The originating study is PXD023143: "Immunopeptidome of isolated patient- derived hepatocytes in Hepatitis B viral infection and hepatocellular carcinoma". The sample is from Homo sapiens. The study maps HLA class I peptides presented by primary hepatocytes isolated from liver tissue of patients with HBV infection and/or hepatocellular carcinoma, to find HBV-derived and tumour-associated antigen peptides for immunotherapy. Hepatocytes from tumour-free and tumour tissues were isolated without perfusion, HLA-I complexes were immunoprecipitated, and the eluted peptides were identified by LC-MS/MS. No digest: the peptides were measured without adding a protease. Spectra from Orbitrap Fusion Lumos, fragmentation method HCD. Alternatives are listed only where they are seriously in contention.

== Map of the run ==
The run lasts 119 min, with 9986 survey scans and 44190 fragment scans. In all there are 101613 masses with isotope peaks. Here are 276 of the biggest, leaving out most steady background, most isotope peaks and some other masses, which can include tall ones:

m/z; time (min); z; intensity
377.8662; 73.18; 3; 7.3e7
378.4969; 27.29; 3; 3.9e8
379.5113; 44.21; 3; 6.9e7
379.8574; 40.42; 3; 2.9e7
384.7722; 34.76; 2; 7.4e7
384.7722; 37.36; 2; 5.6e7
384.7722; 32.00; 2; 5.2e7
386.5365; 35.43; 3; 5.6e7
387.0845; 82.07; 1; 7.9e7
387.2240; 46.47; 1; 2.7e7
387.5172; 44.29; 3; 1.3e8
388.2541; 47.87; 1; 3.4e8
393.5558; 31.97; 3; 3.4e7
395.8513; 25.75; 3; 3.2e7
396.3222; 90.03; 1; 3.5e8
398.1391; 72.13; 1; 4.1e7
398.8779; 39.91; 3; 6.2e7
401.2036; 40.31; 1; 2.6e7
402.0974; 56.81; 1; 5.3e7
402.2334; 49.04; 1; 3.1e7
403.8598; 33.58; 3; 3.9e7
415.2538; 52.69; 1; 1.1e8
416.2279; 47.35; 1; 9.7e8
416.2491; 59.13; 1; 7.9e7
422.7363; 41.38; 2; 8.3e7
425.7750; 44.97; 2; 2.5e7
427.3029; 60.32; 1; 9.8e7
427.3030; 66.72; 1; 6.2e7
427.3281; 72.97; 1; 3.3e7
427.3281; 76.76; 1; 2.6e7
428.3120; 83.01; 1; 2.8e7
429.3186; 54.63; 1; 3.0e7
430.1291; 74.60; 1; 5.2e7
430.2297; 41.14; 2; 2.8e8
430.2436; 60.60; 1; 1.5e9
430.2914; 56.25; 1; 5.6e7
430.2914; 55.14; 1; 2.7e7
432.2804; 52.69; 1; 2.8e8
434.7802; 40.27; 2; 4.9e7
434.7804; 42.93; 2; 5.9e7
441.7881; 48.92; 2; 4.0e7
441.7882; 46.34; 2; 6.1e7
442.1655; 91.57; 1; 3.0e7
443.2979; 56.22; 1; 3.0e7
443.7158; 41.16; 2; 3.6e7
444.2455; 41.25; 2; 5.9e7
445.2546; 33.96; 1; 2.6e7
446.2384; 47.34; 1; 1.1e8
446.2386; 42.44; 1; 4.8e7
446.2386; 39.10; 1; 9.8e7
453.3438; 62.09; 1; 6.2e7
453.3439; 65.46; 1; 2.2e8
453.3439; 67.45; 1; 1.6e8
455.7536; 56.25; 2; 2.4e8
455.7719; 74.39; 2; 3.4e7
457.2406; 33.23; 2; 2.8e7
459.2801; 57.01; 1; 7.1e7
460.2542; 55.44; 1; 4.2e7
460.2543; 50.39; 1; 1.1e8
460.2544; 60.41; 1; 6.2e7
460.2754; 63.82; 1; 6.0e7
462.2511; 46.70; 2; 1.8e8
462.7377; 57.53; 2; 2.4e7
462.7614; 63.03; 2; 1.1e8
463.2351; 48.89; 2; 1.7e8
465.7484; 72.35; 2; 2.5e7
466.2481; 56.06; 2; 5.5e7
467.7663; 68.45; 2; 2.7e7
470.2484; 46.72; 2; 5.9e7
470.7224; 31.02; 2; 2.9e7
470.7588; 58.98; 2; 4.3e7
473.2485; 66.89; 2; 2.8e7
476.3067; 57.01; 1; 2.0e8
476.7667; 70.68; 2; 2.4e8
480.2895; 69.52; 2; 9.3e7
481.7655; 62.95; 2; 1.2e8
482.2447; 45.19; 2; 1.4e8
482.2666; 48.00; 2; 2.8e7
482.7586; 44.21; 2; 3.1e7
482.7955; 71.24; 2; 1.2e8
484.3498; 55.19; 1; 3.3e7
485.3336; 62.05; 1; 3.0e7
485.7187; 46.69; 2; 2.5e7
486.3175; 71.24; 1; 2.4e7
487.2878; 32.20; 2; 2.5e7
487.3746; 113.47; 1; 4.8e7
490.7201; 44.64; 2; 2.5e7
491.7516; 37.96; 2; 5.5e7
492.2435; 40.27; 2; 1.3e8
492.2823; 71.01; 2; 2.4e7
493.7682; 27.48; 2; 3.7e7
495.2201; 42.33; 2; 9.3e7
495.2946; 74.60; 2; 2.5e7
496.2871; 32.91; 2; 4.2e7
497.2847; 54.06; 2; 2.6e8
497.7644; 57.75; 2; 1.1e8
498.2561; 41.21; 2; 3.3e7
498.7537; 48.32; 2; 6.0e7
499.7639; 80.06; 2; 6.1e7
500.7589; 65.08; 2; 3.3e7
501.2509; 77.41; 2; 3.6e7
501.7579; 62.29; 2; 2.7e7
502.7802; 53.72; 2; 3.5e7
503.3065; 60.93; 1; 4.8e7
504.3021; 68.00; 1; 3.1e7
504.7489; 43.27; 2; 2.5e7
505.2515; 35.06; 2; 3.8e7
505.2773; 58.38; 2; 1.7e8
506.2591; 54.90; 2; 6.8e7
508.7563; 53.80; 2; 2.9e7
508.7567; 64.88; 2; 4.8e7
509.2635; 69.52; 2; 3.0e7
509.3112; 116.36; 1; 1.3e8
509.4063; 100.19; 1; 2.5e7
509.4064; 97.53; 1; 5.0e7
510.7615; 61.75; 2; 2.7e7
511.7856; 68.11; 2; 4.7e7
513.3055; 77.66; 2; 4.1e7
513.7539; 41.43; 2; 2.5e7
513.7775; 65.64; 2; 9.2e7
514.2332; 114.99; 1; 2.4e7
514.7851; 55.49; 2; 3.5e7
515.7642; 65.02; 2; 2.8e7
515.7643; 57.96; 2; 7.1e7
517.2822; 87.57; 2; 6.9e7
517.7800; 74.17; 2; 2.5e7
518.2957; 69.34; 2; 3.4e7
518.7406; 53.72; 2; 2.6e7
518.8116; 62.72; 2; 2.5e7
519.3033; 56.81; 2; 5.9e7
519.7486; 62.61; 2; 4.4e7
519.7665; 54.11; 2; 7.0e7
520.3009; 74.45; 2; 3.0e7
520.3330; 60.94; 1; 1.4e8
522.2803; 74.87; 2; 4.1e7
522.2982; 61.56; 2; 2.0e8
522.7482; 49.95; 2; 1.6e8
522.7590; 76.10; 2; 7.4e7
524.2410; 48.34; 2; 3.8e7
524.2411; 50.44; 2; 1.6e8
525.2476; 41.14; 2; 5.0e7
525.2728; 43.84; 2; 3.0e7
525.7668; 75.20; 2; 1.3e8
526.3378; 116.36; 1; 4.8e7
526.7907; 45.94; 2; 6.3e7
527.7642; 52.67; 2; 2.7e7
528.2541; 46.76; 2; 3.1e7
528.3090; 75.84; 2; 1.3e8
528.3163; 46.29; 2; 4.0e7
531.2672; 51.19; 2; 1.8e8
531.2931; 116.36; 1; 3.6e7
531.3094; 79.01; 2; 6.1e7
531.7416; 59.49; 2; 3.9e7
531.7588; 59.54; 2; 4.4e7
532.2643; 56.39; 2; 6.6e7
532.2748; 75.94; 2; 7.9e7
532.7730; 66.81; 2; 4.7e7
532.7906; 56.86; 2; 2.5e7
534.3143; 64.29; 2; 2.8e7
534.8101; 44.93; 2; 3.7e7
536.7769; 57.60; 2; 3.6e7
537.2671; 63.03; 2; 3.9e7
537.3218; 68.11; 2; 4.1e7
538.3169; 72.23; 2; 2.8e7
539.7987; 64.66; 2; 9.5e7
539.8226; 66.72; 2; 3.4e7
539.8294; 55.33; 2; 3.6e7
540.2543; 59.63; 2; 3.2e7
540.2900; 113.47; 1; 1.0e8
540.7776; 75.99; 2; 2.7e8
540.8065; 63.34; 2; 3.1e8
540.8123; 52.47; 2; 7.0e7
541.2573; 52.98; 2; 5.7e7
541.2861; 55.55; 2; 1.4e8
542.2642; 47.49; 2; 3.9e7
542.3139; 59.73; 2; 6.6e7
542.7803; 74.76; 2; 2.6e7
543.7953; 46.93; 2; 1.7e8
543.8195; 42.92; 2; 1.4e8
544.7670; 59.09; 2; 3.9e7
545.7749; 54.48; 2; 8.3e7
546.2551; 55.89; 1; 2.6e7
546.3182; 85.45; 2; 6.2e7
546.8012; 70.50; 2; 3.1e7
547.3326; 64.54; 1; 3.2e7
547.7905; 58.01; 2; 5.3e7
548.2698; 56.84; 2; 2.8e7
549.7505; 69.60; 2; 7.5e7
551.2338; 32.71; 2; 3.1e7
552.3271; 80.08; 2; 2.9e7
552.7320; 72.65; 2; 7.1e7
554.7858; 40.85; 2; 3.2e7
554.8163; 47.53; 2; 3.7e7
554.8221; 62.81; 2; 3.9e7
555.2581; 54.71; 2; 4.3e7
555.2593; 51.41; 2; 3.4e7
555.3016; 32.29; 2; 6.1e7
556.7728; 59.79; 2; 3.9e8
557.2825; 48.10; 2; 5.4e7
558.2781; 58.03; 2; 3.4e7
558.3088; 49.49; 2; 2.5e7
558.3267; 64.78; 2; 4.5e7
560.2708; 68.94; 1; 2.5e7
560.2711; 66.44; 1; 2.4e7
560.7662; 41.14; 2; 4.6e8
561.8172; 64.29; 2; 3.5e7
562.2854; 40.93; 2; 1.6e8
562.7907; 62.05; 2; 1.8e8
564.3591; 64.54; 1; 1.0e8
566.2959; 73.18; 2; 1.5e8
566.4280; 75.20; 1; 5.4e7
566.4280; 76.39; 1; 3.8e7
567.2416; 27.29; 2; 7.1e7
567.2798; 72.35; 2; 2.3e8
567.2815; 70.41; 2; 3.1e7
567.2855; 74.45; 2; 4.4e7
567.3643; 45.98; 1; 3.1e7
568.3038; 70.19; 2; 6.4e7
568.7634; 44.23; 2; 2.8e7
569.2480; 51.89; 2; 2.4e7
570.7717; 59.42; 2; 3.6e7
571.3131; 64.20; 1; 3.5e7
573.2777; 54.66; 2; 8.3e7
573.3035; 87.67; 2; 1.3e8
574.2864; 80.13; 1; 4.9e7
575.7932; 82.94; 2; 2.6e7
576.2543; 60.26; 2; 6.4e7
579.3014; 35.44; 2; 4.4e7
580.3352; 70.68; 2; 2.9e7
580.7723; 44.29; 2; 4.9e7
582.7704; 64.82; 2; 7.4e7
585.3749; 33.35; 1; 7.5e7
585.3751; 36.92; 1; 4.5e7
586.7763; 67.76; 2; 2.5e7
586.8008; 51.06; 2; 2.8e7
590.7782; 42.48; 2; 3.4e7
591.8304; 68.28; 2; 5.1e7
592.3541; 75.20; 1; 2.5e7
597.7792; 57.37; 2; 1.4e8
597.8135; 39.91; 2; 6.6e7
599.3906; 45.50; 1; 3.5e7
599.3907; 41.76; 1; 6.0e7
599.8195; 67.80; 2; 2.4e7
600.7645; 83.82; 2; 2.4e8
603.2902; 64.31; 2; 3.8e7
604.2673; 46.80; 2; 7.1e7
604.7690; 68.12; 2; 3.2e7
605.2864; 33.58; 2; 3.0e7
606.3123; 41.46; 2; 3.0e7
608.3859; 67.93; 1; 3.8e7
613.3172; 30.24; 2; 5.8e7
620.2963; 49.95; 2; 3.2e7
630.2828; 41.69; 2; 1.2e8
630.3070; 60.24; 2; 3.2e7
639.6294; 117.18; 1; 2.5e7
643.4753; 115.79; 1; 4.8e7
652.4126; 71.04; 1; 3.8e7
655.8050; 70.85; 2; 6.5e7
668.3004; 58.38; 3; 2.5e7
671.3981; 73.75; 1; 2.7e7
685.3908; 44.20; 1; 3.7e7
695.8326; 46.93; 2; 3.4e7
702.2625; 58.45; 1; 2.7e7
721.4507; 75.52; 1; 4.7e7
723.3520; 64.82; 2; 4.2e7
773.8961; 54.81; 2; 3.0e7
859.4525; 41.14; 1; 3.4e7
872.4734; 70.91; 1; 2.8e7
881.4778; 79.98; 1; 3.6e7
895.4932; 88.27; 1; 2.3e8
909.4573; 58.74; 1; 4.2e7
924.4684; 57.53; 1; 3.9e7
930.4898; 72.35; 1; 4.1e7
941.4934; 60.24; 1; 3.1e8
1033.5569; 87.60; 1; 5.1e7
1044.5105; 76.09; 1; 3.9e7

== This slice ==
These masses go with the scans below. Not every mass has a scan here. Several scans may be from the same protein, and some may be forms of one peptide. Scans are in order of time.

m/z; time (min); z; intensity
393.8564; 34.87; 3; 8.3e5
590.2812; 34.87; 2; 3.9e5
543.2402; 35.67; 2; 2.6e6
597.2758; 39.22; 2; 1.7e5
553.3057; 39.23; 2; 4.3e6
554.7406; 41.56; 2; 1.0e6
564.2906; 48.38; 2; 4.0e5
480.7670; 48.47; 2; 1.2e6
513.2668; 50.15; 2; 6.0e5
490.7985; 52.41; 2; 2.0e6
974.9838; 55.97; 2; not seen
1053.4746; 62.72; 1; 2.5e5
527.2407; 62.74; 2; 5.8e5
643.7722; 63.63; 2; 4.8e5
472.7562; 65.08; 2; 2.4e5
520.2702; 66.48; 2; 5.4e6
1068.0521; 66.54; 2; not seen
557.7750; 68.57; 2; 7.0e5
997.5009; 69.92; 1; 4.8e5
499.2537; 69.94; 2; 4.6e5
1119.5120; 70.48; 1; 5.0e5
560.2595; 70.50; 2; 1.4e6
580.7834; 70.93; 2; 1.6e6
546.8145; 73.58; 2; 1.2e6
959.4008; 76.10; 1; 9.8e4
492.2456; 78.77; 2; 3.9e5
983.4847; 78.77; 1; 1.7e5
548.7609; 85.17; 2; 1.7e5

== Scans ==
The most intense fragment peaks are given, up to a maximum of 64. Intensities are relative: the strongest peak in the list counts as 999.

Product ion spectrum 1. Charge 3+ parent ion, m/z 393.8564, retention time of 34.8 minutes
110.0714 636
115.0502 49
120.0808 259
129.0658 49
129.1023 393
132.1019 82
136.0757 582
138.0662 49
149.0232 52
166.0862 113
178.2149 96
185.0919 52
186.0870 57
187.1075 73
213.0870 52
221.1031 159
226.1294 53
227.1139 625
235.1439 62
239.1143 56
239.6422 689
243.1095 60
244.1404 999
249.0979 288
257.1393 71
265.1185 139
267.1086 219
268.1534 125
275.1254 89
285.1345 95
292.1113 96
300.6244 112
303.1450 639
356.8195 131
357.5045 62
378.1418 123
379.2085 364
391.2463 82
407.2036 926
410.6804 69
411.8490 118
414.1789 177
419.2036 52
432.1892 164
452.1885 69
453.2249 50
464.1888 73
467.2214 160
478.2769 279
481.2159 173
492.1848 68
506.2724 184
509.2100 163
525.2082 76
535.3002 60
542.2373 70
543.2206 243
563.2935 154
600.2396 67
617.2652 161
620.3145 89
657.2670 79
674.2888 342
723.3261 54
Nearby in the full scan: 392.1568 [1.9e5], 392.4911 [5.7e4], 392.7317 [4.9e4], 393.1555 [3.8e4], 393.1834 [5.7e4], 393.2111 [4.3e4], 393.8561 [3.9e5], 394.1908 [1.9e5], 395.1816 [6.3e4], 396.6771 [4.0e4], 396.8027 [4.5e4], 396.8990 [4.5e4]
Peak identities: 166.09 -> y1, 303.15 -> y2, 432.19 -> y3, 617.27 -> y5, 674.29 -> y6, 244.14 -> b2, 407.20 -> b3, 506.27 -> b4, 563.29 -> b5, 620.31 -> b6, 285.13 -> y2-H2O, 414.18 -> y3-H2O, 542.24 -> y4-H2O, 543.22 -> y4-NH3, 600.24 -> y5-NH3, 300.62 -> y5-NH3++, 657.27 -> y6-NH3, 226.13 -> b2-H2O, 227.11 -> b2-NH3, 379.21 -> a3, 478.28 -> a4, 535.30 -> a5, 115.05 -> internal GG, 186.09 -> internal GQ, 239.11 -> internal EH-CO, 243.11 -> internal GGQ, 249.10 -> internal EH-H2O, 267.11 -> internal EH, 452.19 -> internal GQEH, 110.07 -> imm. H, 120.08 -> imm. F, 136.08 -> imm. Y
Plausible peptides:
#1 SRYVGGQEHF [0.99]
Source protein: Alpha-1-acid glycoprotein 1 (ORM1, P02763)

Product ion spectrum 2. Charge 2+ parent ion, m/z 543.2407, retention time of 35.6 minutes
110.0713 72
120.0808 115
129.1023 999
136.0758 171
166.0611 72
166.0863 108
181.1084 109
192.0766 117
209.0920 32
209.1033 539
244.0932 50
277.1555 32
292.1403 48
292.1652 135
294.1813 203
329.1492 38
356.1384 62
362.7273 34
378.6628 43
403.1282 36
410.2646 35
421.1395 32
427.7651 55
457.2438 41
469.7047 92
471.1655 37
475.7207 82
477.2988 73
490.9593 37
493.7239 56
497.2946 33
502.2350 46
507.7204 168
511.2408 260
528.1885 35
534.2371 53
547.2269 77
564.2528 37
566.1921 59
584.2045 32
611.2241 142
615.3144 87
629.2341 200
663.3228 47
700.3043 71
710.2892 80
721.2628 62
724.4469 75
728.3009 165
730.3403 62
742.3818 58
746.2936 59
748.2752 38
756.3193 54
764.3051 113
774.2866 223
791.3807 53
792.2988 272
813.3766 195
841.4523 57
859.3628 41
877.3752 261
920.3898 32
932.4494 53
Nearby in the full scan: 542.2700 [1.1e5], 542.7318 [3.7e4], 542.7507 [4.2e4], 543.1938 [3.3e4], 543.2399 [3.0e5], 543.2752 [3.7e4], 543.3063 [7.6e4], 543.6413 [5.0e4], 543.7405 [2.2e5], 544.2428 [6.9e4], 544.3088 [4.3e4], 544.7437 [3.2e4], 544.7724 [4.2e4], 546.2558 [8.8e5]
Peak identities: 166.09 -> y1, 294.18 -> y2, 457.24 -> y3, 615.31 -> y5, 730.34 -> y6, 877.38 -> y7, 507.72 -> y8++, 209.10 -> b2, 356.14 -> b3, 471.17 -> b4, 528.19 -> b5, 629.23 -> b6, 792.30 -> b7, 920.39 -> b8, 277.16 -> y2-NH3, 813.38 -> y7-CH4SO, 859.36 -> y7-H2O, 475.72 -> y8-CH4SO++, 292.14 -> b3-CH4SO, 611.22 -> b6-H2O, 728.30 -> b7-CH4SO, 774.29 -> b7-H2O, 181.11 -> a2, 764.31 -> a7, 511.24 -> precursor-CH4SO++, 534.24 -> precursor-H2O++, 292.17 -> internal YK, 421.14 -> internal M[Oxidation]DGT, 110.07 -> imm. H, 120.08 -> imm. F, 136.08 -> imm. Y
Plausible peptides:
#1 AHM[Oxidation]DGTYKF [0.99]
Source protein: Transmembrane emp24 domain-containing protein 2 (TMED2, Q15363)

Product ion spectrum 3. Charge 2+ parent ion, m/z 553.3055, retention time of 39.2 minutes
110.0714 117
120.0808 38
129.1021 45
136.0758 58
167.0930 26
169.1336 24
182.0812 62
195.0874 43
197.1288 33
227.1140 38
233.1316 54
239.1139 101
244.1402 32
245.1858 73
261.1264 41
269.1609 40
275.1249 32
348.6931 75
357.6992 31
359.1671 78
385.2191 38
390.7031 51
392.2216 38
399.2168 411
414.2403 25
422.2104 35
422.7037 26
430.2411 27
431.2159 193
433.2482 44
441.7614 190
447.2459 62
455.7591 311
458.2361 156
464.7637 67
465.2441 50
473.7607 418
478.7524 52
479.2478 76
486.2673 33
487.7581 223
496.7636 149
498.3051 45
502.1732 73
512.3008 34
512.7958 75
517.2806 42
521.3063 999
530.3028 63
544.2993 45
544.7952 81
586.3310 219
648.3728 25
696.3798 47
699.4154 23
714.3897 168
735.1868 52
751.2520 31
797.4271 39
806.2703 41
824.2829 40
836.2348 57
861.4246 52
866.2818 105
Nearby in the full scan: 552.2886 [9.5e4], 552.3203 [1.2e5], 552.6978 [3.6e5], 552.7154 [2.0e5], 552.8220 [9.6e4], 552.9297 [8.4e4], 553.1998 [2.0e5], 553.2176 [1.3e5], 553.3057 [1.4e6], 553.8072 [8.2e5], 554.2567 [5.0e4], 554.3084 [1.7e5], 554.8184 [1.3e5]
Peak identities: 245.19 -> y2, 392.22 -> y3, 648.37 -> y5, 244.14 -> b2, 359.17 -> b3, 458.24 -> b4, 586.33 -> b5, 714.39 -> b6, 357.70 -> b6++, 861.42 -> b7, 431.22 -> b7++, 487.76 -> b8++, 227.11 -> b2-NH3, 696.38 -> b6-H2O, 348.69 -> b6-H2O++, 797.43 -> b7-CH4SO, 422.21 -> b7-H2O++, 422.70 -> b7-NH3++, 478.75 -> b8-H2O++, 479.25 -> b8-NH3++, 430.24 -> a4, 521.31 -> precursor-CH4SO++, 544.30 -> precursor-H2O++, 544.80 -> precursor-NH3++, 517.28 -> internal KQM[Oxidation]L
Plausible peptides:
#1 SRDVKQM[Oxidation]LL [0.99]
Source protein: Polyadenylate-binding protein-interacting protein 1 (PAIP1, Q9H074)

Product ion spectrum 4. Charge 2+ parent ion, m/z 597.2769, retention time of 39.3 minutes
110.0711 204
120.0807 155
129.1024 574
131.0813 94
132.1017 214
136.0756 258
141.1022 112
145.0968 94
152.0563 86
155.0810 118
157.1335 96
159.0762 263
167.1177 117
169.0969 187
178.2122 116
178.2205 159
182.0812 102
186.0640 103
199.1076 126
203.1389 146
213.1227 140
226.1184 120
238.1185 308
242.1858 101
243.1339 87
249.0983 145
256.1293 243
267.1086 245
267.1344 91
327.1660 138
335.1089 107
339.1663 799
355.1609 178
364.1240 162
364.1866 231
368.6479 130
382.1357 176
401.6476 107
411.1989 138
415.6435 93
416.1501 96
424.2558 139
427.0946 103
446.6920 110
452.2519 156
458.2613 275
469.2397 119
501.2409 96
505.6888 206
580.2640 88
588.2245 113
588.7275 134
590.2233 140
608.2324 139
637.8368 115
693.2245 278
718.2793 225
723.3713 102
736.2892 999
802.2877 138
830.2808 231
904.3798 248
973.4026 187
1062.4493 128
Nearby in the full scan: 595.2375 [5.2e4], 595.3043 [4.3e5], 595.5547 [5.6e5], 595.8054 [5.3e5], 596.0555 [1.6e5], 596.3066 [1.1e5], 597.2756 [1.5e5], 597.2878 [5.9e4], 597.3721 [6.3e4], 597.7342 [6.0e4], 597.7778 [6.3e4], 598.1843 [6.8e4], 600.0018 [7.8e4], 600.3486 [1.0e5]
Peak identities: 132.10 -> y1, 203.14 -> y2, 458.26 -> y5, 267.11 -> b2, 382.14 -> b3, 608.23 -> b5, 736.29 -> b6, 368.65 -> b6++, 904.38 -> b8, 1062.45 -> b10, 249.10 -> b2-H2O, 364.12 -> b3-H2O, 590.22 -> b5-H2O, 718.28 -> b6-H2O, 973.40 -> b9-H2O, 238.12 -> internal PAS-H2O, 256.13 -> internal PAS, 327.17 -> internal PASA, 355.16 -> internal PEQ, 110.07 -> imm. H
Plausible peptides:
#1 EHDPEQPASAI [0.99]
Source protein: Tensin-3 (TNS3, Q68CZ2)

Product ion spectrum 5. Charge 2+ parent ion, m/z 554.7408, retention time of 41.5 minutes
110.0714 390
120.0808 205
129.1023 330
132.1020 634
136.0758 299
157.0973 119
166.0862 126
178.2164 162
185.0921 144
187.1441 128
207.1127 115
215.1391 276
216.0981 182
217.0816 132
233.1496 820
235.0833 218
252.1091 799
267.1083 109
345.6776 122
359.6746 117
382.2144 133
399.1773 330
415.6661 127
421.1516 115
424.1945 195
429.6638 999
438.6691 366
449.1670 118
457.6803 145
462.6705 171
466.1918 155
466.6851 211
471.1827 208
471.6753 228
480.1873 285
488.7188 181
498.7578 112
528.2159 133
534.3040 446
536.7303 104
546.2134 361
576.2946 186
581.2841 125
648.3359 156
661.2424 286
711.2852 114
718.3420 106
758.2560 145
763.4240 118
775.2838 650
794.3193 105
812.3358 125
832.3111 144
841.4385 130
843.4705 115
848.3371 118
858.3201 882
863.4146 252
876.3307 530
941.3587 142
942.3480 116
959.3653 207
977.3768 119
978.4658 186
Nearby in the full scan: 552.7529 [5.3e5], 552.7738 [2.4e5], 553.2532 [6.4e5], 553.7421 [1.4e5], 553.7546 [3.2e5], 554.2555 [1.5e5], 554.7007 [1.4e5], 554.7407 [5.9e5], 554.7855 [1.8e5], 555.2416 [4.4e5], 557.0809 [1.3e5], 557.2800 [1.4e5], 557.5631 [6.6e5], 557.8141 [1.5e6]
Peak identities: 132.10 -> y1, 233.15 -> y2, 252.11 -> b2, 399.18 -> b3, 546.21 -> b4, 661.24 -> b5, 775.28 -> b6, 876.33 -> b7, 438.67 -> b7++, 977.38 -> b8, 215.14 -> y2-H2O, 488.72 -> y8-H2O++, 235.08 -> b2-NH3, 711.29 -> b6-CH4SO, 758.26 -> b6-NH3, 812.34 -> b7-CH4SO, 858.32 -> b7-H2O, 429.66 -> b7-H2O++, 959.37 -> b8-H2O, 480.19 -> b8-H2O++, 848.34 -> a7, 216.10 -> internal NT, 110.07 -> imm. H, 120.08 -> imm. F
Plausible peptides:
#1 NHFM[Oxidation]DNTTL [0.99]
Source protein: Serine/threonine-protein kinase Nek9 (NEK9, Q8TD19)

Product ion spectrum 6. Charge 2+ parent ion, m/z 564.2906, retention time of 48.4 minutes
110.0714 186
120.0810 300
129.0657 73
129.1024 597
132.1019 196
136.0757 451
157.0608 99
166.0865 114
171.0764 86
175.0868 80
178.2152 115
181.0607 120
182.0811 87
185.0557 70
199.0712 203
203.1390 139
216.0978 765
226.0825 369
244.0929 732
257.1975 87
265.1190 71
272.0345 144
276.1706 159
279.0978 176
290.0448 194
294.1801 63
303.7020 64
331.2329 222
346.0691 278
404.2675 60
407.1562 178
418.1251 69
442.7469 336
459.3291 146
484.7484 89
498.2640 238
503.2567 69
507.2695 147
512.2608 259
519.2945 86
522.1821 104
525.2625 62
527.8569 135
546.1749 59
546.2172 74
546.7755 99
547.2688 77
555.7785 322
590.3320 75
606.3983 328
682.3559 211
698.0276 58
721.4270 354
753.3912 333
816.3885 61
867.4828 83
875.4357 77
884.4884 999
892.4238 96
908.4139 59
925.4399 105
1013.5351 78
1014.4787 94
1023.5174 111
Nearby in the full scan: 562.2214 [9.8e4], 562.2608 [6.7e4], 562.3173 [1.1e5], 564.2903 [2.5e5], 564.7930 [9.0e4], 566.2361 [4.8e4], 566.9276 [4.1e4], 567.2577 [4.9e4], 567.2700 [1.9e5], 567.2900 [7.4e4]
Peak identities: 132.10 -> y1, 203.14 -> y2, 331.23 -> y3, 459.33 -> y4, 606.40 -> y5, 303.70 -> y5++, 721.43 -> y6, 884.49 -> y7, 442.75 -> y7++, 1013.54 -> y8, 507.27 -> y8++, 244.09 -> b2, 407.16 -> b3, 522.18 -> b4, 925.44 -> b7, 498.26 -> y8-H2O++, 226.08 -> b2-H2O, 908.41 -> b7-NH3, 216.10 -> a2, 555.78 -> precursor-NH3++, 257.20 -> internal KK, 276.17 -> internal FK, 279.10 -> internal YD, 404.27 -> internal FKK, 519.29 -> internal DFKK, 120.08 -> imm. F, 136.08 -> imm. Y
Plausible peptides:
#1 NEYDFKKAL [0.99]
Source protein: Nuclear pore complex protein Nup133 (NUP133, Q8WUM0)

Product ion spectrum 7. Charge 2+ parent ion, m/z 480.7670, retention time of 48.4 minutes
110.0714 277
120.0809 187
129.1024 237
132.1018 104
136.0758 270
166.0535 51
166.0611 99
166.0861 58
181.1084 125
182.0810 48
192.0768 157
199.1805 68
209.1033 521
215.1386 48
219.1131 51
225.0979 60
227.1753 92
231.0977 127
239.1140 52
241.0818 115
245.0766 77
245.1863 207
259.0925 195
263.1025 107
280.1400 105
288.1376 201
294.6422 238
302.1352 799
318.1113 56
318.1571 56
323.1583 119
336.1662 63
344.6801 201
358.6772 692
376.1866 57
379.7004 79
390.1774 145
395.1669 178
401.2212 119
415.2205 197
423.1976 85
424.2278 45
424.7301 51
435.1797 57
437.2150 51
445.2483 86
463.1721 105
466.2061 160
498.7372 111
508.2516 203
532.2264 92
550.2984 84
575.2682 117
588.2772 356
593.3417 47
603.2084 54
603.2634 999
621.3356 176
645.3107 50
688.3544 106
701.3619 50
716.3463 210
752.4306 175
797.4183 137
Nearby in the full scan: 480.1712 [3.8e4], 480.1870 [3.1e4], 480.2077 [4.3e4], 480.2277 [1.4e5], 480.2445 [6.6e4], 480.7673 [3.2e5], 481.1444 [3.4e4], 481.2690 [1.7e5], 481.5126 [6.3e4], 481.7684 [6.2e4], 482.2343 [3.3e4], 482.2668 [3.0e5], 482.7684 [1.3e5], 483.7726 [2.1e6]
Peak identities: 132.10 -> y1, 245.19 -> y2, 752.43 -> y7, 445.25 -> y8++, 209.10 -> b2, 280.14 -> b3, 466.21 -> b5, 603.26 -> b6, 302.14 -> b6++, 716.35 -> b7, 358.68 -> b7++, 415.22 -> b8++, 227.18 -> y2-H2O, 181.11 -> a2, 575.27 -> a6, 688.35 -> a7, 395.17 -> internal HAGE, 437.22 -> internal GEHL, 110.07 -> imm. H
Plausible peptides:
#1 AHAGEHLLL [0.99]
Source protein: Hepatocyte nuclear factor 4-alpha (HNF4A, P41235) (or a close relative)

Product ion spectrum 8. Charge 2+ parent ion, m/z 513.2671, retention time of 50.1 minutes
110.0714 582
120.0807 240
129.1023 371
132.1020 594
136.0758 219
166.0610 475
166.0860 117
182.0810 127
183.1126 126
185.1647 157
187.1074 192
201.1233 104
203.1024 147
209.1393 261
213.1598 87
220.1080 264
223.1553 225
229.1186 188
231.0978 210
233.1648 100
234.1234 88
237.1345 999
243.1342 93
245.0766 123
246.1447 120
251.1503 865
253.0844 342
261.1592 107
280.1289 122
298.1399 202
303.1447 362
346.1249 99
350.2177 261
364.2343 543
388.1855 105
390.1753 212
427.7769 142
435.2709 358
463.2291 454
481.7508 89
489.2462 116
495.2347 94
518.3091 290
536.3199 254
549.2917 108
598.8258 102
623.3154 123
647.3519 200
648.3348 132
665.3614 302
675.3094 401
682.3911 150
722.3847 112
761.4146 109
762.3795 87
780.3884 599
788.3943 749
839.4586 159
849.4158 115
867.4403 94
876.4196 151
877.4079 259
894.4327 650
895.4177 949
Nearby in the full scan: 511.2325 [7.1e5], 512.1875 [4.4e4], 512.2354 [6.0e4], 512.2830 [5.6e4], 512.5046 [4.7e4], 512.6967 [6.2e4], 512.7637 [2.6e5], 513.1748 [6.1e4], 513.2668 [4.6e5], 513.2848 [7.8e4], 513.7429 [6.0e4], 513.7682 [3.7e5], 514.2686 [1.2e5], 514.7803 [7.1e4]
Peak identities: 132.10 -> y1, 246.14 -> y2, 251.15 -> b2, 364.23 -> b3, 435.27 -> b4, 536.32 -> b5, 665.36 -> b6, 780.39 -> b7, 894.43 -> b8, 229.12 -> y2-NH3, 895.42 -> y8-NH3, 518.31 -> b5-H2O, 647.35 -> b6-H2O, 762.38 -> b7-H2O, 876.42 -> b8-H2O, 877.41 -> b8-NH3, 223.16 -> a2, 203.10 -> internal TE-CO, 231.10 -> internal TE, 245.08 -> internal ED, 346.12 -> internal TED, 110.07 -> imm. H
Plausible peptides:
#1 LHIATEDNI [0.99]
Source protein: Antizyme inhibitor 1 (AZIN1, O14977)

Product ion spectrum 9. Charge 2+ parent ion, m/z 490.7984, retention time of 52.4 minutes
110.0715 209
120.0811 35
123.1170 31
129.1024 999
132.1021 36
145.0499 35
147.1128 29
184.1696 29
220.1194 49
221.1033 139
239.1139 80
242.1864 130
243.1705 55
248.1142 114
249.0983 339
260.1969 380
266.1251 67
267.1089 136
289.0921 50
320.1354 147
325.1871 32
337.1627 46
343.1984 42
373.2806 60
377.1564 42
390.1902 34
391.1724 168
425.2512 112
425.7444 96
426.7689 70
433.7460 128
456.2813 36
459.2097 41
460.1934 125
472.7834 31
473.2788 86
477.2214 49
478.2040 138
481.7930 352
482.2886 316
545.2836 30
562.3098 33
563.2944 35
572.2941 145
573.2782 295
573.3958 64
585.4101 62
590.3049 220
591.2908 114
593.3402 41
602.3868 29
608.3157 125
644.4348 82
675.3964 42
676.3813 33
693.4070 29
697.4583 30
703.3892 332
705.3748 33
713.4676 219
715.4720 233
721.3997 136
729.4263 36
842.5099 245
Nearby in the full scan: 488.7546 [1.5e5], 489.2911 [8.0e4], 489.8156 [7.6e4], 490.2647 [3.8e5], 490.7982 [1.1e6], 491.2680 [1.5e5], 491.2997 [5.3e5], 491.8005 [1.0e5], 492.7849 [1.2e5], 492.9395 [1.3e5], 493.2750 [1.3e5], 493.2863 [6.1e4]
Peak identities: 132.10 -> y1, 260.20 -> y2, 373.28 -> y3, 573.40 -> y5, 644.43 -> y6, 715.47 -> y7, 426.77 -> y8++, 266.13 -> b2, 337.16 -> b3, 608.32 -> b6, 721.40 -> b7, 425.25 -> b8++, 242.19 -> y2-H2O, 243.17 -> y2-NH3, 697.46 -> y7-H2O, 249.10 -> b2-NH3, 320.14 -> b3-NH3, 390.19 -> b4-H2O, 391.17 -> b4-NH3, 477.22 -> b5-H2O, 478.20 -> b5-NH3, 239.11 -> b5-H2O++, 590.30 -> b6-H2O, 591.29 -> b6-NH3, 703.39 -> b7-H2O, 693.41 -> a7, 481.79 -> precursor-H2O++, 482.29 -> precursor-NH3++, 343.20 -> internal AASL, 110.07 -> imm. H
Plausible peptides:
#1 QHAASLLKL [0.99]
Source protein: Protein virilizer homolog (VIRMA, Q69YN4)

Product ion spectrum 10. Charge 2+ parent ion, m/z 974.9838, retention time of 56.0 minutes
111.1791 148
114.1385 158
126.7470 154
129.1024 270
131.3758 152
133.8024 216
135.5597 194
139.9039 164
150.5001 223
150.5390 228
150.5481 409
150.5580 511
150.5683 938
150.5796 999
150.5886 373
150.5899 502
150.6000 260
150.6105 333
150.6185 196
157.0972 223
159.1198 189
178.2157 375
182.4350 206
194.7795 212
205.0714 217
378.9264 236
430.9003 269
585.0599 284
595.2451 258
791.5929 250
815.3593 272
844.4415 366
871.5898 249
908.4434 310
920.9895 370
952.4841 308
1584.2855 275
Peak identities: no assignments
Plausible peptides: not identified

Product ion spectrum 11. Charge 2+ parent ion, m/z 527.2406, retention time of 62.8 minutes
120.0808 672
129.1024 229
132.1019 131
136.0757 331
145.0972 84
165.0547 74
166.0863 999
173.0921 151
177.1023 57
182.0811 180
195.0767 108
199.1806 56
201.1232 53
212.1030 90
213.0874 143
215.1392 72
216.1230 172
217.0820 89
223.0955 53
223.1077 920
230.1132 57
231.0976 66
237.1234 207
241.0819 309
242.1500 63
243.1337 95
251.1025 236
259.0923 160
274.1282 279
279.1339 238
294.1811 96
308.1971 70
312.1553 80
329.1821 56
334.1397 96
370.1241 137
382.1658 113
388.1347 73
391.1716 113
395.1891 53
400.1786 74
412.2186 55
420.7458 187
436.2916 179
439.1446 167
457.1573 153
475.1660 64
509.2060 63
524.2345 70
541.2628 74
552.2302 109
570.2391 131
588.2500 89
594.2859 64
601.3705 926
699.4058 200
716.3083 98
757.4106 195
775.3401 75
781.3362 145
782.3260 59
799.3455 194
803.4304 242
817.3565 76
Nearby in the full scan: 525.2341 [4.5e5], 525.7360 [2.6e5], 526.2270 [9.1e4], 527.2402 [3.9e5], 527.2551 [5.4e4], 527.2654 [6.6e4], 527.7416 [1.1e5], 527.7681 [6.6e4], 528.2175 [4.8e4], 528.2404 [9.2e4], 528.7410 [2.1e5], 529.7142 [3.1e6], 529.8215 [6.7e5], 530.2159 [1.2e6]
Peak identities: 166.09 -> y1, 237.12 -> y2, 259.09 -> b2, 388.13 -> b3, 475.17 -> b4, 588.25 -> b5, 716.31 -> b6, 817.36 -> b7, 241.08 -> b2-H2O, 370.12 -> b3-H2O, 457.16 -> b4-H2O, 570.24 -> b5-H2O, 799.35 -> b7-H2O, 231.10 -> a2, 329.18 -> internal SLQ, 120.08 -> imm. F
Plausible peptides:
#1 EEESLQTAF [0.99]
Source protein: Oxidative stress-responsive serine-rich protein 1 (OSER1, Q9NX31)

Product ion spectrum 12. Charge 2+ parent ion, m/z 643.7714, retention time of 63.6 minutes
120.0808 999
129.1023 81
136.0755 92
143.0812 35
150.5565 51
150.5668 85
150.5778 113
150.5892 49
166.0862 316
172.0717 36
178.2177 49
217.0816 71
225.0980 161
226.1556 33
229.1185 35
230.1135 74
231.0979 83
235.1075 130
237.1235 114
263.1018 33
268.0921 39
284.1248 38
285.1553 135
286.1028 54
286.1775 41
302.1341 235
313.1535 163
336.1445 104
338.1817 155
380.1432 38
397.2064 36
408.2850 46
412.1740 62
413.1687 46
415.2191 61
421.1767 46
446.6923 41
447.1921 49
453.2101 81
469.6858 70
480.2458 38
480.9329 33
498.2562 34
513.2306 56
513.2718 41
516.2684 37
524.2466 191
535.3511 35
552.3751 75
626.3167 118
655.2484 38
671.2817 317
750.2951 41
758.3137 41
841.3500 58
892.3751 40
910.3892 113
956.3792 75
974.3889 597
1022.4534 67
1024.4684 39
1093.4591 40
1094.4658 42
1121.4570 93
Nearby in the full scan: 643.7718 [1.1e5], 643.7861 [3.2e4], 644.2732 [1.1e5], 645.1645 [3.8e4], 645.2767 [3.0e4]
Peak identities: 166.09 -> y1, 313.15 -> y2, 225.10 -> b2, 338.18 -> b3, 453.21 -> b4, 524.25 -> b5, 671.28 -> b6, 336.14 -> b6++, 758.31 -> b7, 974.39 -> b9, 1121.46 -> b10, 841.35 -> b8-H2O, 421.18 -> b8-H2O++, 910.39 -> b9-CH4SO, 956.38 -> b9-H2O, 1093.46 -> a10, 217.08 -> internal TD, 229.12 -> internal ID, 235.11 -> internal DF-CO, 263.10 -> internal DF, 447.19 -> internal IDAM[Oxidation], 120.08 -> imm. F, 1094.47 -> a10 isotope
Plausible peptides:
#1 SHIDAM[Oxidation]STDFF [0.99]
Source protein: Otoancorin (OTOA, Q7RTW8)

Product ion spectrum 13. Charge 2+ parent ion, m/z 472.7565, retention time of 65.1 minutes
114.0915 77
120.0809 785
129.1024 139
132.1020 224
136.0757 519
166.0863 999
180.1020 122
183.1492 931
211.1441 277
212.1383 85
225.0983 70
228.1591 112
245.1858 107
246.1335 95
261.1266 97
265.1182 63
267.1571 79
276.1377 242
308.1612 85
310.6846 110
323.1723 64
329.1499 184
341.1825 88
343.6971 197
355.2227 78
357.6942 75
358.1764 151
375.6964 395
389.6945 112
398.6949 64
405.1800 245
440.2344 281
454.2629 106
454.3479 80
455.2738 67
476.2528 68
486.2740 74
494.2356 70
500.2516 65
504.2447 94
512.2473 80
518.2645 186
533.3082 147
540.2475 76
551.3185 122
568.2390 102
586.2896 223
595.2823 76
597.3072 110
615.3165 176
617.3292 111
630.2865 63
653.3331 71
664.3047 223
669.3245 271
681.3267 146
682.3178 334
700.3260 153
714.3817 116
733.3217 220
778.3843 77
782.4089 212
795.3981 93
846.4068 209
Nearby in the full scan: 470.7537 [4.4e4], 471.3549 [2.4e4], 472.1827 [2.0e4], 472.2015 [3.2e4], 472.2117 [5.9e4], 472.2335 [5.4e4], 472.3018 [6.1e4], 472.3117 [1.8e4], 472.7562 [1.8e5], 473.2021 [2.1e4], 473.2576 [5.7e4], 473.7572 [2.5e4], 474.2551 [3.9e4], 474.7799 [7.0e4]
Peak identities: 132.10 -> y1, 245.19 -> y2, 225.10 -> b2, 512.25 -> b5, 700.33 -> b7, 114.09 -> y1-H2O, 494.24 -> b5-H2O, 595.28 -> b6-H2O, 682.32 -> b7-H2O, 795.40 -> b8-H2O
Plausible peptides:
#1 SHSSLTSLL [0.90]
Source protein: KICSTOR complex protein SZT2 (SZT2, Q5T011)

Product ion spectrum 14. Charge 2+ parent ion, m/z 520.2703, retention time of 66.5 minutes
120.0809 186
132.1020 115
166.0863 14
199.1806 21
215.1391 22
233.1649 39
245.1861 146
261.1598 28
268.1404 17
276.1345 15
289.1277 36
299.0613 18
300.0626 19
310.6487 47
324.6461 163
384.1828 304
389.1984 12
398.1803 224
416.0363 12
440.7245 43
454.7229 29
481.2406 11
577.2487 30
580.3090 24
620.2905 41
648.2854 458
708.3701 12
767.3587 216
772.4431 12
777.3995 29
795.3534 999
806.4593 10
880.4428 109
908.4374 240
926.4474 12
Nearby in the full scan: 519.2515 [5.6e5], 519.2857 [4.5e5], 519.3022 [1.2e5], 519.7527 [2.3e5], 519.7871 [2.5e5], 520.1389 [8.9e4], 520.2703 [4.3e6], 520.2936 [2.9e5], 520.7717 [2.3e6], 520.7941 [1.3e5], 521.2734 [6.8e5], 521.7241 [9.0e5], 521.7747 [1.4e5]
Peak identities: 132.10 -> y1, 245.19 -> y2, 268.14 -> b2, 577.25 -> b5, 289.13 -> b5++, 648.29 -> b6, 324.65 -> b6++, 795.35 -> b7, 398.18 -> b7++, 908.44 -> b8, 454.72 -> b8++, 620.29 -> a6, 767.36 -> a7, 880.44 -> a8, 233.16 -> internal FL-CO, 261.16 -> internal FL, 276.13 -> internal GAF, 120.08 -> imm. F
Plausible peptides:
#1 [Gln->pyro-Glu]-QRHDGAFLI [0.99]
Source protein: Growth factor receptor-bound protein 2 (GRB2, P62993)

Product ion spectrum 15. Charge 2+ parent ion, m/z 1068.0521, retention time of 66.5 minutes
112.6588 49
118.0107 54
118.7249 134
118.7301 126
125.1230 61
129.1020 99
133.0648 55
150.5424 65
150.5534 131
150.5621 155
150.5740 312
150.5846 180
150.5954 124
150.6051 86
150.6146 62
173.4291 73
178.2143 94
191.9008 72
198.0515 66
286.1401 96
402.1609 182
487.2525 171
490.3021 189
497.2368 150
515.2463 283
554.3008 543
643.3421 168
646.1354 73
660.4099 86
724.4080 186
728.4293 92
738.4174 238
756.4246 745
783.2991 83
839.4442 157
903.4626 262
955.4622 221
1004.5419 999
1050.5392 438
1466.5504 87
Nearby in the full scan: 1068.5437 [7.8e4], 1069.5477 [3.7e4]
Peak identities: no assignments
Plausible peptides: unassigned

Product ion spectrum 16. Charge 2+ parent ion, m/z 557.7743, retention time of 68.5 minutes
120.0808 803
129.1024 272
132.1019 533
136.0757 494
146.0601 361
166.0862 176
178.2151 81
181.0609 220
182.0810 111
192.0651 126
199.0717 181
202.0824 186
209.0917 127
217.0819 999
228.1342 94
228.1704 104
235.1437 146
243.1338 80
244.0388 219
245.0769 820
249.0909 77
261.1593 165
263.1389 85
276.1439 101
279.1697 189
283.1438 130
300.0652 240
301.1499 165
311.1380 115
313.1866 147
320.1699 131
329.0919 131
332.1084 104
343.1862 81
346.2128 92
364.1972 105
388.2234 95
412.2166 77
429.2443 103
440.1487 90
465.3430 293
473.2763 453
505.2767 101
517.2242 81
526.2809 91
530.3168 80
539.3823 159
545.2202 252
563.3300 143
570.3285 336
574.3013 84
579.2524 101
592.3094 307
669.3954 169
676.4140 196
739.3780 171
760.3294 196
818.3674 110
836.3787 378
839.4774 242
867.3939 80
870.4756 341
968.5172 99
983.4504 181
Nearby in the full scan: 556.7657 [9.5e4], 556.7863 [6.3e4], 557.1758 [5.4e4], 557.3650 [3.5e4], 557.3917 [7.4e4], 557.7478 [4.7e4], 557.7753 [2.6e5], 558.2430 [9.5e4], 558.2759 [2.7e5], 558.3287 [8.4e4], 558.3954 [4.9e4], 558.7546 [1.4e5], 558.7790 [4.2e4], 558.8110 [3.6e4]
Peak identities: 132.10 -> y1, 279.17 -> y2, 570.33 -> y4, 669.40 -> y5, 870.48 -> y7, 245.08 -> b2, 332.11 -> b3, 545.22 -> b5, 836.38 -> b7, 983.45 -> b8, 261.16 -> y2-H2O, 818.37 -> b7-H2O, 217.08 -> a2, 517.22 -> a5, 202.08 -> internal SN, 228.17 -> internal VK, 283.14 -> internal YF-CO, 301.15 -> internal SNV, 311.14 -> internal YF, 429.24 -> internal SNVK, 505.28 -> internal NVKY, 120.08 -> imm. F, 136.08 -> imm. Y
Plausible peptides:
#1 DESNVKYFL [0.99]
Source protein: Protein FAM83G (FAM83G, A6ND36)

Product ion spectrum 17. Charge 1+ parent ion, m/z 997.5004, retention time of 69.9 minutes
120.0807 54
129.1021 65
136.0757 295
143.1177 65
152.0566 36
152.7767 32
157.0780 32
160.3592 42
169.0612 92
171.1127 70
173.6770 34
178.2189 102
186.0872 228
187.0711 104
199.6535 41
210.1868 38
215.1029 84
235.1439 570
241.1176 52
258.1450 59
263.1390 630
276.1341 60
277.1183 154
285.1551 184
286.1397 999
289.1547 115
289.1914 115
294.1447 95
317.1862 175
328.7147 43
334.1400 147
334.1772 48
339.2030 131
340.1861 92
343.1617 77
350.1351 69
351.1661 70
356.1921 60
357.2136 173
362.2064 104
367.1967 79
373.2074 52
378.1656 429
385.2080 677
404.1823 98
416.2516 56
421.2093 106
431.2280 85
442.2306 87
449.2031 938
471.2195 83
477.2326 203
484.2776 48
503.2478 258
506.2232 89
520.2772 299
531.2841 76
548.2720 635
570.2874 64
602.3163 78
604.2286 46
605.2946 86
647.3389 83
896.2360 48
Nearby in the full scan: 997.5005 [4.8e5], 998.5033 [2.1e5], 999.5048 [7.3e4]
Peak identities: 294.14 -> y2, 351.17 -> y3, 263.14 -> b2, 362.21 -> b3, 477.23 -> b4, 548.27 -> b5, 647.34 -> b6, 276.13 -> y2-H2O, 235.14 -> a2, 520.28 -> a5, 285.16 -> internal VGQ, 286.14 -> internal VDA, 343.16 -> internal DAVG, 356.19 -> internal AVGQ, 378.17 -> internal YVD, 385.21 -> internal VDAV, 449.20 -> internal YVDA, 120.08 -> imm. F, 136.08 -> imm. Y
Plausible peptides:
#1 VYVDAVGQF [0.99]
Source protein: Centrosomal protein of 104 kDa (CEP104, O60308)

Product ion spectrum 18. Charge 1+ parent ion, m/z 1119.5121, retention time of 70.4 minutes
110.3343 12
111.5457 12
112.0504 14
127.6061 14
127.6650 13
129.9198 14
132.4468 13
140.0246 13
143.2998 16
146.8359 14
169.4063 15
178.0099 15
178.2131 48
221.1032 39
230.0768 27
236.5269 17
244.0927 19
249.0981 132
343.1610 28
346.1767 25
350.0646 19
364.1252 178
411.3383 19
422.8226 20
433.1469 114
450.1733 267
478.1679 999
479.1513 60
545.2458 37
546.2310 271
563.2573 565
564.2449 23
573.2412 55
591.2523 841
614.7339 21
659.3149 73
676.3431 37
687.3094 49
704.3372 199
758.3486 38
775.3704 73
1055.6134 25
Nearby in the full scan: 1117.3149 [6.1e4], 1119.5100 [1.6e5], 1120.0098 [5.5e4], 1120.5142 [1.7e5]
Peak identities: 249.10 -> b2, 364.13 -> b3, 478.17 -> b4, 591.25 -> b5, 704.34 -> b6, 775.37 -> b7, 573.24 -> b5-H2O, 687.31 -> b6-NH3, 758.35 -> b7-NH3, 221.10 -> a2, 450.17 -> a4, 563.26 -> a5, 676.34 -> a6, 230.08 -> internal DN, 343.16 -> internal DNI
Plausible peptides:
#1 [Gln->pyro-Glu]-QHDNIIAYY [0.99]
Source protein: Serine/threonine-protein kinase Nek9 (NEK9, Q8TD19)

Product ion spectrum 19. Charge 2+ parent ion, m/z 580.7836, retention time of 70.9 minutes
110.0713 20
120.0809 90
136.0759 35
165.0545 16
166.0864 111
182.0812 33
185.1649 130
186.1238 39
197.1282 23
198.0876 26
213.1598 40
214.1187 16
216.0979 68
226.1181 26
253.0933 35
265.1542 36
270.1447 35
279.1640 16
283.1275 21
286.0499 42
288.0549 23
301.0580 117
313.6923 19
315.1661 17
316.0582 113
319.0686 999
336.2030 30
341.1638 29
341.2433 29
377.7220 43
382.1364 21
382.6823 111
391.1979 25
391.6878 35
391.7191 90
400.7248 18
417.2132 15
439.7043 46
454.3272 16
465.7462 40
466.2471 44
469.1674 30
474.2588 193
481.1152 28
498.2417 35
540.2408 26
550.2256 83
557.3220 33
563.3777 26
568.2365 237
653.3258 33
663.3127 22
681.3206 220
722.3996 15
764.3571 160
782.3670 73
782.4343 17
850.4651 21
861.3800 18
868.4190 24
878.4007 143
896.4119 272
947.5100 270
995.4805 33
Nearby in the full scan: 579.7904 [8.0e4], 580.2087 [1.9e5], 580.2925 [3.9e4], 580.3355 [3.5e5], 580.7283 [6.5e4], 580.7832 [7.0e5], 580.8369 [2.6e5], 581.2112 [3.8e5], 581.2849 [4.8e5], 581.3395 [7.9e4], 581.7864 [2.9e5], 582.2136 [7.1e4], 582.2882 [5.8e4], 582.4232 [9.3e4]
Peak identities: 166.09 -> y1, 265.15 -> y2, 253.09 -> b2, 382.14 -> b3, 469.17 -> b4, 568.24 -> b5, 681.32 -> b6, 341.16 -> b6++, 782.37 -> b7, 391.69 -> b7++, 896.41 -> b8, 995.48 -> b9, 498.24 -> b9++, 550.23 -> b5-H2O, 663.31 -> b6-H2O, 764.36 -> b7-H2O, 382.68 -> b7-H2O++, 878.40 -> b8-H2O, 439.70 -> b8-H2O++, 540.24 -> a5, 653.33 -> a6, 868.42 -> a8, 315.17 -> internal TNV, 110.07 -> imm. H, 120.08 -> imm. F
Plausible peptides:
#1 HDESVLTNVF [0.99]
Source protein: FAS-associated factor 1 (FAF1, Q9UNN5)

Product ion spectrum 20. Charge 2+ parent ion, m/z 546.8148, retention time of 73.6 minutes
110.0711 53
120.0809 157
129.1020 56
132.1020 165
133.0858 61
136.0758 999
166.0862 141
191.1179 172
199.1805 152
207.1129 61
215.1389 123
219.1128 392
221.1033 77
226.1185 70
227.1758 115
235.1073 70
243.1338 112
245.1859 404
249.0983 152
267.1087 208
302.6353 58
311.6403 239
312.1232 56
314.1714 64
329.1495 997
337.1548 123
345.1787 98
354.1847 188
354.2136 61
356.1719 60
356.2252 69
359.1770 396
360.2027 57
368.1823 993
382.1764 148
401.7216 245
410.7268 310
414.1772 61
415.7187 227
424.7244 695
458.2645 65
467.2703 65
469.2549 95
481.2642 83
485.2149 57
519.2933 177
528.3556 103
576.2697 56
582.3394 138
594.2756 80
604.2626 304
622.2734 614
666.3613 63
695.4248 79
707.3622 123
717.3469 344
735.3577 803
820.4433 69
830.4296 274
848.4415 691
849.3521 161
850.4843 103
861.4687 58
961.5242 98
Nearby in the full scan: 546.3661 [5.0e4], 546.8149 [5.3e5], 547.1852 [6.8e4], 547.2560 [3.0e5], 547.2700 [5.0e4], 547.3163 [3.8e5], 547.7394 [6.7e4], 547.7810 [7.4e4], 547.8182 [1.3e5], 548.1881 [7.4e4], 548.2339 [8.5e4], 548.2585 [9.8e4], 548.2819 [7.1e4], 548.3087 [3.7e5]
Peak identities: 132.10 -> y1, 245.19 -> y2, 267.11 -> b2, 414.18 -> b3, 485.21 -> b4, 622.27 -> b5, 311.64 -> b5++, 735.36 -> b6, 368.18 -> b6++, 848.44 -> b7, 424.72 -> b7++, 961.52 -> b8, 481.26 -> b8++, 227.18 -> y2-H2O, 249.10 -> b2-H2O, 604.26 -> b5-H2O, 302.64 -> b5-H2O++, 717.35 -> b6-H2O, 359.18 -> b6-H2O++, 830.43 -> b7-H2O, 415.72 -> b7-H2O++, 594.28 -> a5, 707.36 -> a6, 820.44 -> a7, 191.12 -> internal FA-CO, 219.11 -> internal FA, 356.17 -> internal HFA, 469.25 -> internal FAHL, 110.07 -> imm. H, 120.08 -> imm. F
Plausible peptides:
#1 EHFAHLLIL [0.99]
Source protein: Alpha-1-acid glycoprotein 1 (ORM1, P02763)

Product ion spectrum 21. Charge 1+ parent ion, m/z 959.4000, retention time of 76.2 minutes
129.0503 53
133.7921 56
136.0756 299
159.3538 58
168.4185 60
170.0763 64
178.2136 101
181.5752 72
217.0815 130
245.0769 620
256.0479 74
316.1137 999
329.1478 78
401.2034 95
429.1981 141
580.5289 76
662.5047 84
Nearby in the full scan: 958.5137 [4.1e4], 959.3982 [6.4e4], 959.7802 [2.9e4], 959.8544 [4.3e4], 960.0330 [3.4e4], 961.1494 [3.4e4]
Peak identities: 329.15 -> y2, 245.08 -> b2, 316.11 -> b3, 429.20 -> b4, 217.08 -> a2, 401.20 -> a4, 136.08 -> imm. Y
Plausible peptides:
#1 DEAISDYF [0.98]
Source protein: Bifunctional purine biosynthesis protein ATIC (ATIC, P31939)

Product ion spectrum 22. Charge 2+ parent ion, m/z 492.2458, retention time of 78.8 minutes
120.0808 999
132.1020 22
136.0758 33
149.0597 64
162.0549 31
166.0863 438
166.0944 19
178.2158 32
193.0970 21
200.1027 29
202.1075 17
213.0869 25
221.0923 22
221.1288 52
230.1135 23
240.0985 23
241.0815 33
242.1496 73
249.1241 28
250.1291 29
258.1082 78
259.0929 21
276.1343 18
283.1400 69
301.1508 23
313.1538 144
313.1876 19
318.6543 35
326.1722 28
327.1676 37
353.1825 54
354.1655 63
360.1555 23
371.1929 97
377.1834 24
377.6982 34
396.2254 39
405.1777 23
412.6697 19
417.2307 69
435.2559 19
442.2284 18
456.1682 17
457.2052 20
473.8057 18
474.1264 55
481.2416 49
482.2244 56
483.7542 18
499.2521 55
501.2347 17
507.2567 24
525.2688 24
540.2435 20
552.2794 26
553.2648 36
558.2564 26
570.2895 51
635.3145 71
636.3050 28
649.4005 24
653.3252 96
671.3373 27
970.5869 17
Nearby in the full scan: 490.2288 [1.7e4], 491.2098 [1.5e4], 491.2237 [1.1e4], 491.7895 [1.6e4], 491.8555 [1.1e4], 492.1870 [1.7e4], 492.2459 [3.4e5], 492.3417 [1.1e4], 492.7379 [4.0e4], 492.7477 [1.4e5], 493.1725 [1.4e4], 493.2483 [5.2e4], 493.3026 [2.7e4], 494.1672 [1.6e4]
Peak identities: 166.09 -> y1, 313.15 -> y2, 258.11 -> b2, 371.19 -> b3, 499.25 -> b4, 570.29 -> b5, 671.34 -> b6, 240.10 -> b2-H2O, 241.08 -> b2-NH3, 353.18 -> b3-H2O, 354.17 -> b3-NH3, 481.24 -> b4-H2O, 482.22 -> b4-NH3, 552.28 -> b5-H2O, 553.26 -> b5-NH3, 653.33 -> b6-H2O, 230.11 -> a2, 200.10 -> internal QA, 221.13 -> internal TF-CO, 242.15 -> internal IQ, 249.12 -> internal TF, 283.14 -> internal QAT-H2O, 301.15 -> internal QAT, 313.19 -> internal IQA, 442.23 -> internal EIQA, 120.08 -> imm. F
Plausible peptides:
#1 QEIQATFF [0.99]
Source protein: Alpha-1-acid glycoprotein 1 (ORM1, P02763) (or a close relative)

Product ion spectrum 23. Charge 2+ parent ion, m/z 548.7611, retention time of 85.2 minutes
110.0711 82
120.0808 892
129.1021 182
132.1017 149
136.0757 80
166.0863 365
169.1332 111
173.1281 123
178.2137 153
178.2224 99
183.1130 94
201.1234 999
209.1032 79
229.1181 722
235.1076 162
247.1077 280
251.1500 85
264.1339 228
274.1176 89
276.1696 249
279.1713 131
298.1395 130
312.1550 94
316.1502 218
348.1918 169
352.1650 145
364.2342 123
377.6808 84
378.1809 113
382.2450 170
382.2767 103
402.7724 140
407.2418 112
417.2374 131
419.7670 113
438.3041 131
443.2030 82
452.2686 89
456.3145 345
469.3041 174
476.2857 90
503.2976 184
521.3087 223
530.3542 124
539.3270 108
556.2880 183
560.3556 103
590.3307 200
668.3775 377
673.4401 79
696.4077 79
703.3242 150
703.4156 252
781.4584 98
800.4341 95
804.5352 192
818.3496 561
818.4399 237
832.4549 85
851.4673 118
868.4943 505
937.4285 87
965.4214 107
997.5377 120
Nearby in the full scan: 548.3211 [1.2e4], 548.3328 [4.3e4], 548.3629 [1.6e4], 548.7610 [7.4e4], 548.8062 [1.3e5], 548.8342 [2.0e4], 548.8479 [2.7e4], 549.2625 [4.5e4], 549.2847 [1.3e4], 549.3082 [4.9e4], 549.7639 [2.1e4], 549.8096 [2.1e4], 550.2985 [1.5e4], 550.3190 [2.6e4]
Peak identities: 132.10 -> y1, 279.17 -> y2, 209.10 -> b2, 443.20 -> b4, 556.29 -> b5, 703.32 -> b6, 352.17 -> b6++, 818.35 -> b7, 965.42 -> b8, 937.43 -> a8, 348.19 -> internal SFL, 110.07 -> imm. H, 120.08 -> imm. F
Plausible peptides:
#1 AHSFLM[Oxidation]DFI [0.90]
Source protein: Nuclear pore complex protein Nup133 (NUP133, Q8WUM0)
Likely also present: VESLFKNLF, 2+, precursor 548.81. Ions: 166.09 -> y1, 229.12 -> b2, 316.15 -> b3, 521.31 -> y4, 668.38 -> y5, 781.46 -> y6, 818.44 -> b7, 868.49 -> y7, 997.54 -> y8

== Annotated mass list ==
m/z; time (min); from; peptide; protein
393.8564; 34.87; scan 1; SRYVGGQEHF; ORM1
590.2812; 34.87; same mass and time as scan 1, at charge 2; SRYVGGQEHF; ORM1
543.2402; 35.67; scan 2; AHM[Oxidation]DGTYKF; TMED2
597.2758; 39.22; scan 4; EHDPEQPASAI; TNS3
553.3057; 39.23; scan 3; SRDVKQM[Oxidation]LL; PAIP1
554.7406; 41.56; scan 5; NHFM[Oxidation]DNTTL; NEK9
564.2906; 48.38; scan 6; NEYDFKKAL; NUP133
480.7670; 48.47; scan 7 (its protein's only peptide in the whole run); AHAGEHLLL; HNF4A (or a close relative) (rests on one peptide)
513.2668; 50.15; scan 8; LHIATEDNI; AZIN1
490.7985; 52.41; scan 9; QHAASLLKL; VIRMA
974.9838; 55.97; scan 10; unassigned; -
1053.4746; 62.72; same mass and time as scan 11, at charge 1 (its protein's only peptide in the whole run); EEESLQTAF; OSER1 (rests on one peptide)
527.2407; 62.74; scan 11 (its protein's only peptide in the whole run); EEESLQTAF; OSER1 (rests on one peptide)
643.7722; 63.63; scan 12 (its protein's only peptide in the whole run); SHIDAM[Oxidation]STDFF; OTOA (rests on one peptide)
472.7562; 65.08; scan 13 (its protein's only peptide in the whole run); SHSSLTSLL; SZT2 (rests on one peptide)
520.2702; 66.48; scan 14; [Gln->pyro-Glu]-QRHDGAFLI; GRB2
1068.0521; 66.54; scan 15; unassigned; -
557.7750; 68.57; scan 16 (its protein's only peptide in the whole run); DESNVKYFL; FAM83G (rests on one peptide)
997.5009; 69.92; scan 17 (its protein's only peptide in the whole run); VYVDAVGQF; CEP104 (rests on one peptide)
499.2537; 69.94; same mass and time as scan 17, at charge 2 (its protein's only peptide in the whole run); VYVDAVGQF; CEP104 (rests on one peptide)
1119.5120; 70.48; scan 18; [Gln->pyro-Glu]-QHDNIIAYY; NEK9
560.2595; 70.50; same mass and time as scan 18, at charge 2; [Gln->pyro-Glu]-QHDNIIAYY; NEK9
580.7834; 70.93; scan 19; HDESVLTNVF; FAF1
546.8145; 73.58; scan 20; EHFAHLLIL; ORM1
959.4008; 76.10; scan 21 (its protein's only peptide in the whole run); DEAISDYF; ATIC (rests on one peptide)
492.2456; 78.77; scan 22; QEIQATFF; ORM1 (or a close relative)
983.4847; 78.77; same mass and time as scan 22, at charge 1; QEIQATFF; ORM1 (or a close relative)
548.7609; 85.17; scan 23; AHSFLM[Oxidation]DFI; NUP133

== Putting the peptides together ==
- Scans 1, 20 and 22: 3 peptides of Alpha-1-acid glycoprotein 1 (ORM1, P02763). These scans cover residues 60-67 and 107-122 of its 201 residues. 1 of the peptides could also come from a close relative.
- Scans 5 and 18: 2 peptides of Serine/threonine-protein kinase Nek9 (NEK9, Q8TD19). These scans cover residues 107-124 of its 979 residues.
- Scans 6 and 23: 2 peptides of Nuclear pore complex protein Nup133 (NUP133, Q8WUM0). These scans cover residues 607-615 and 1044-1052 of its 1156 residues.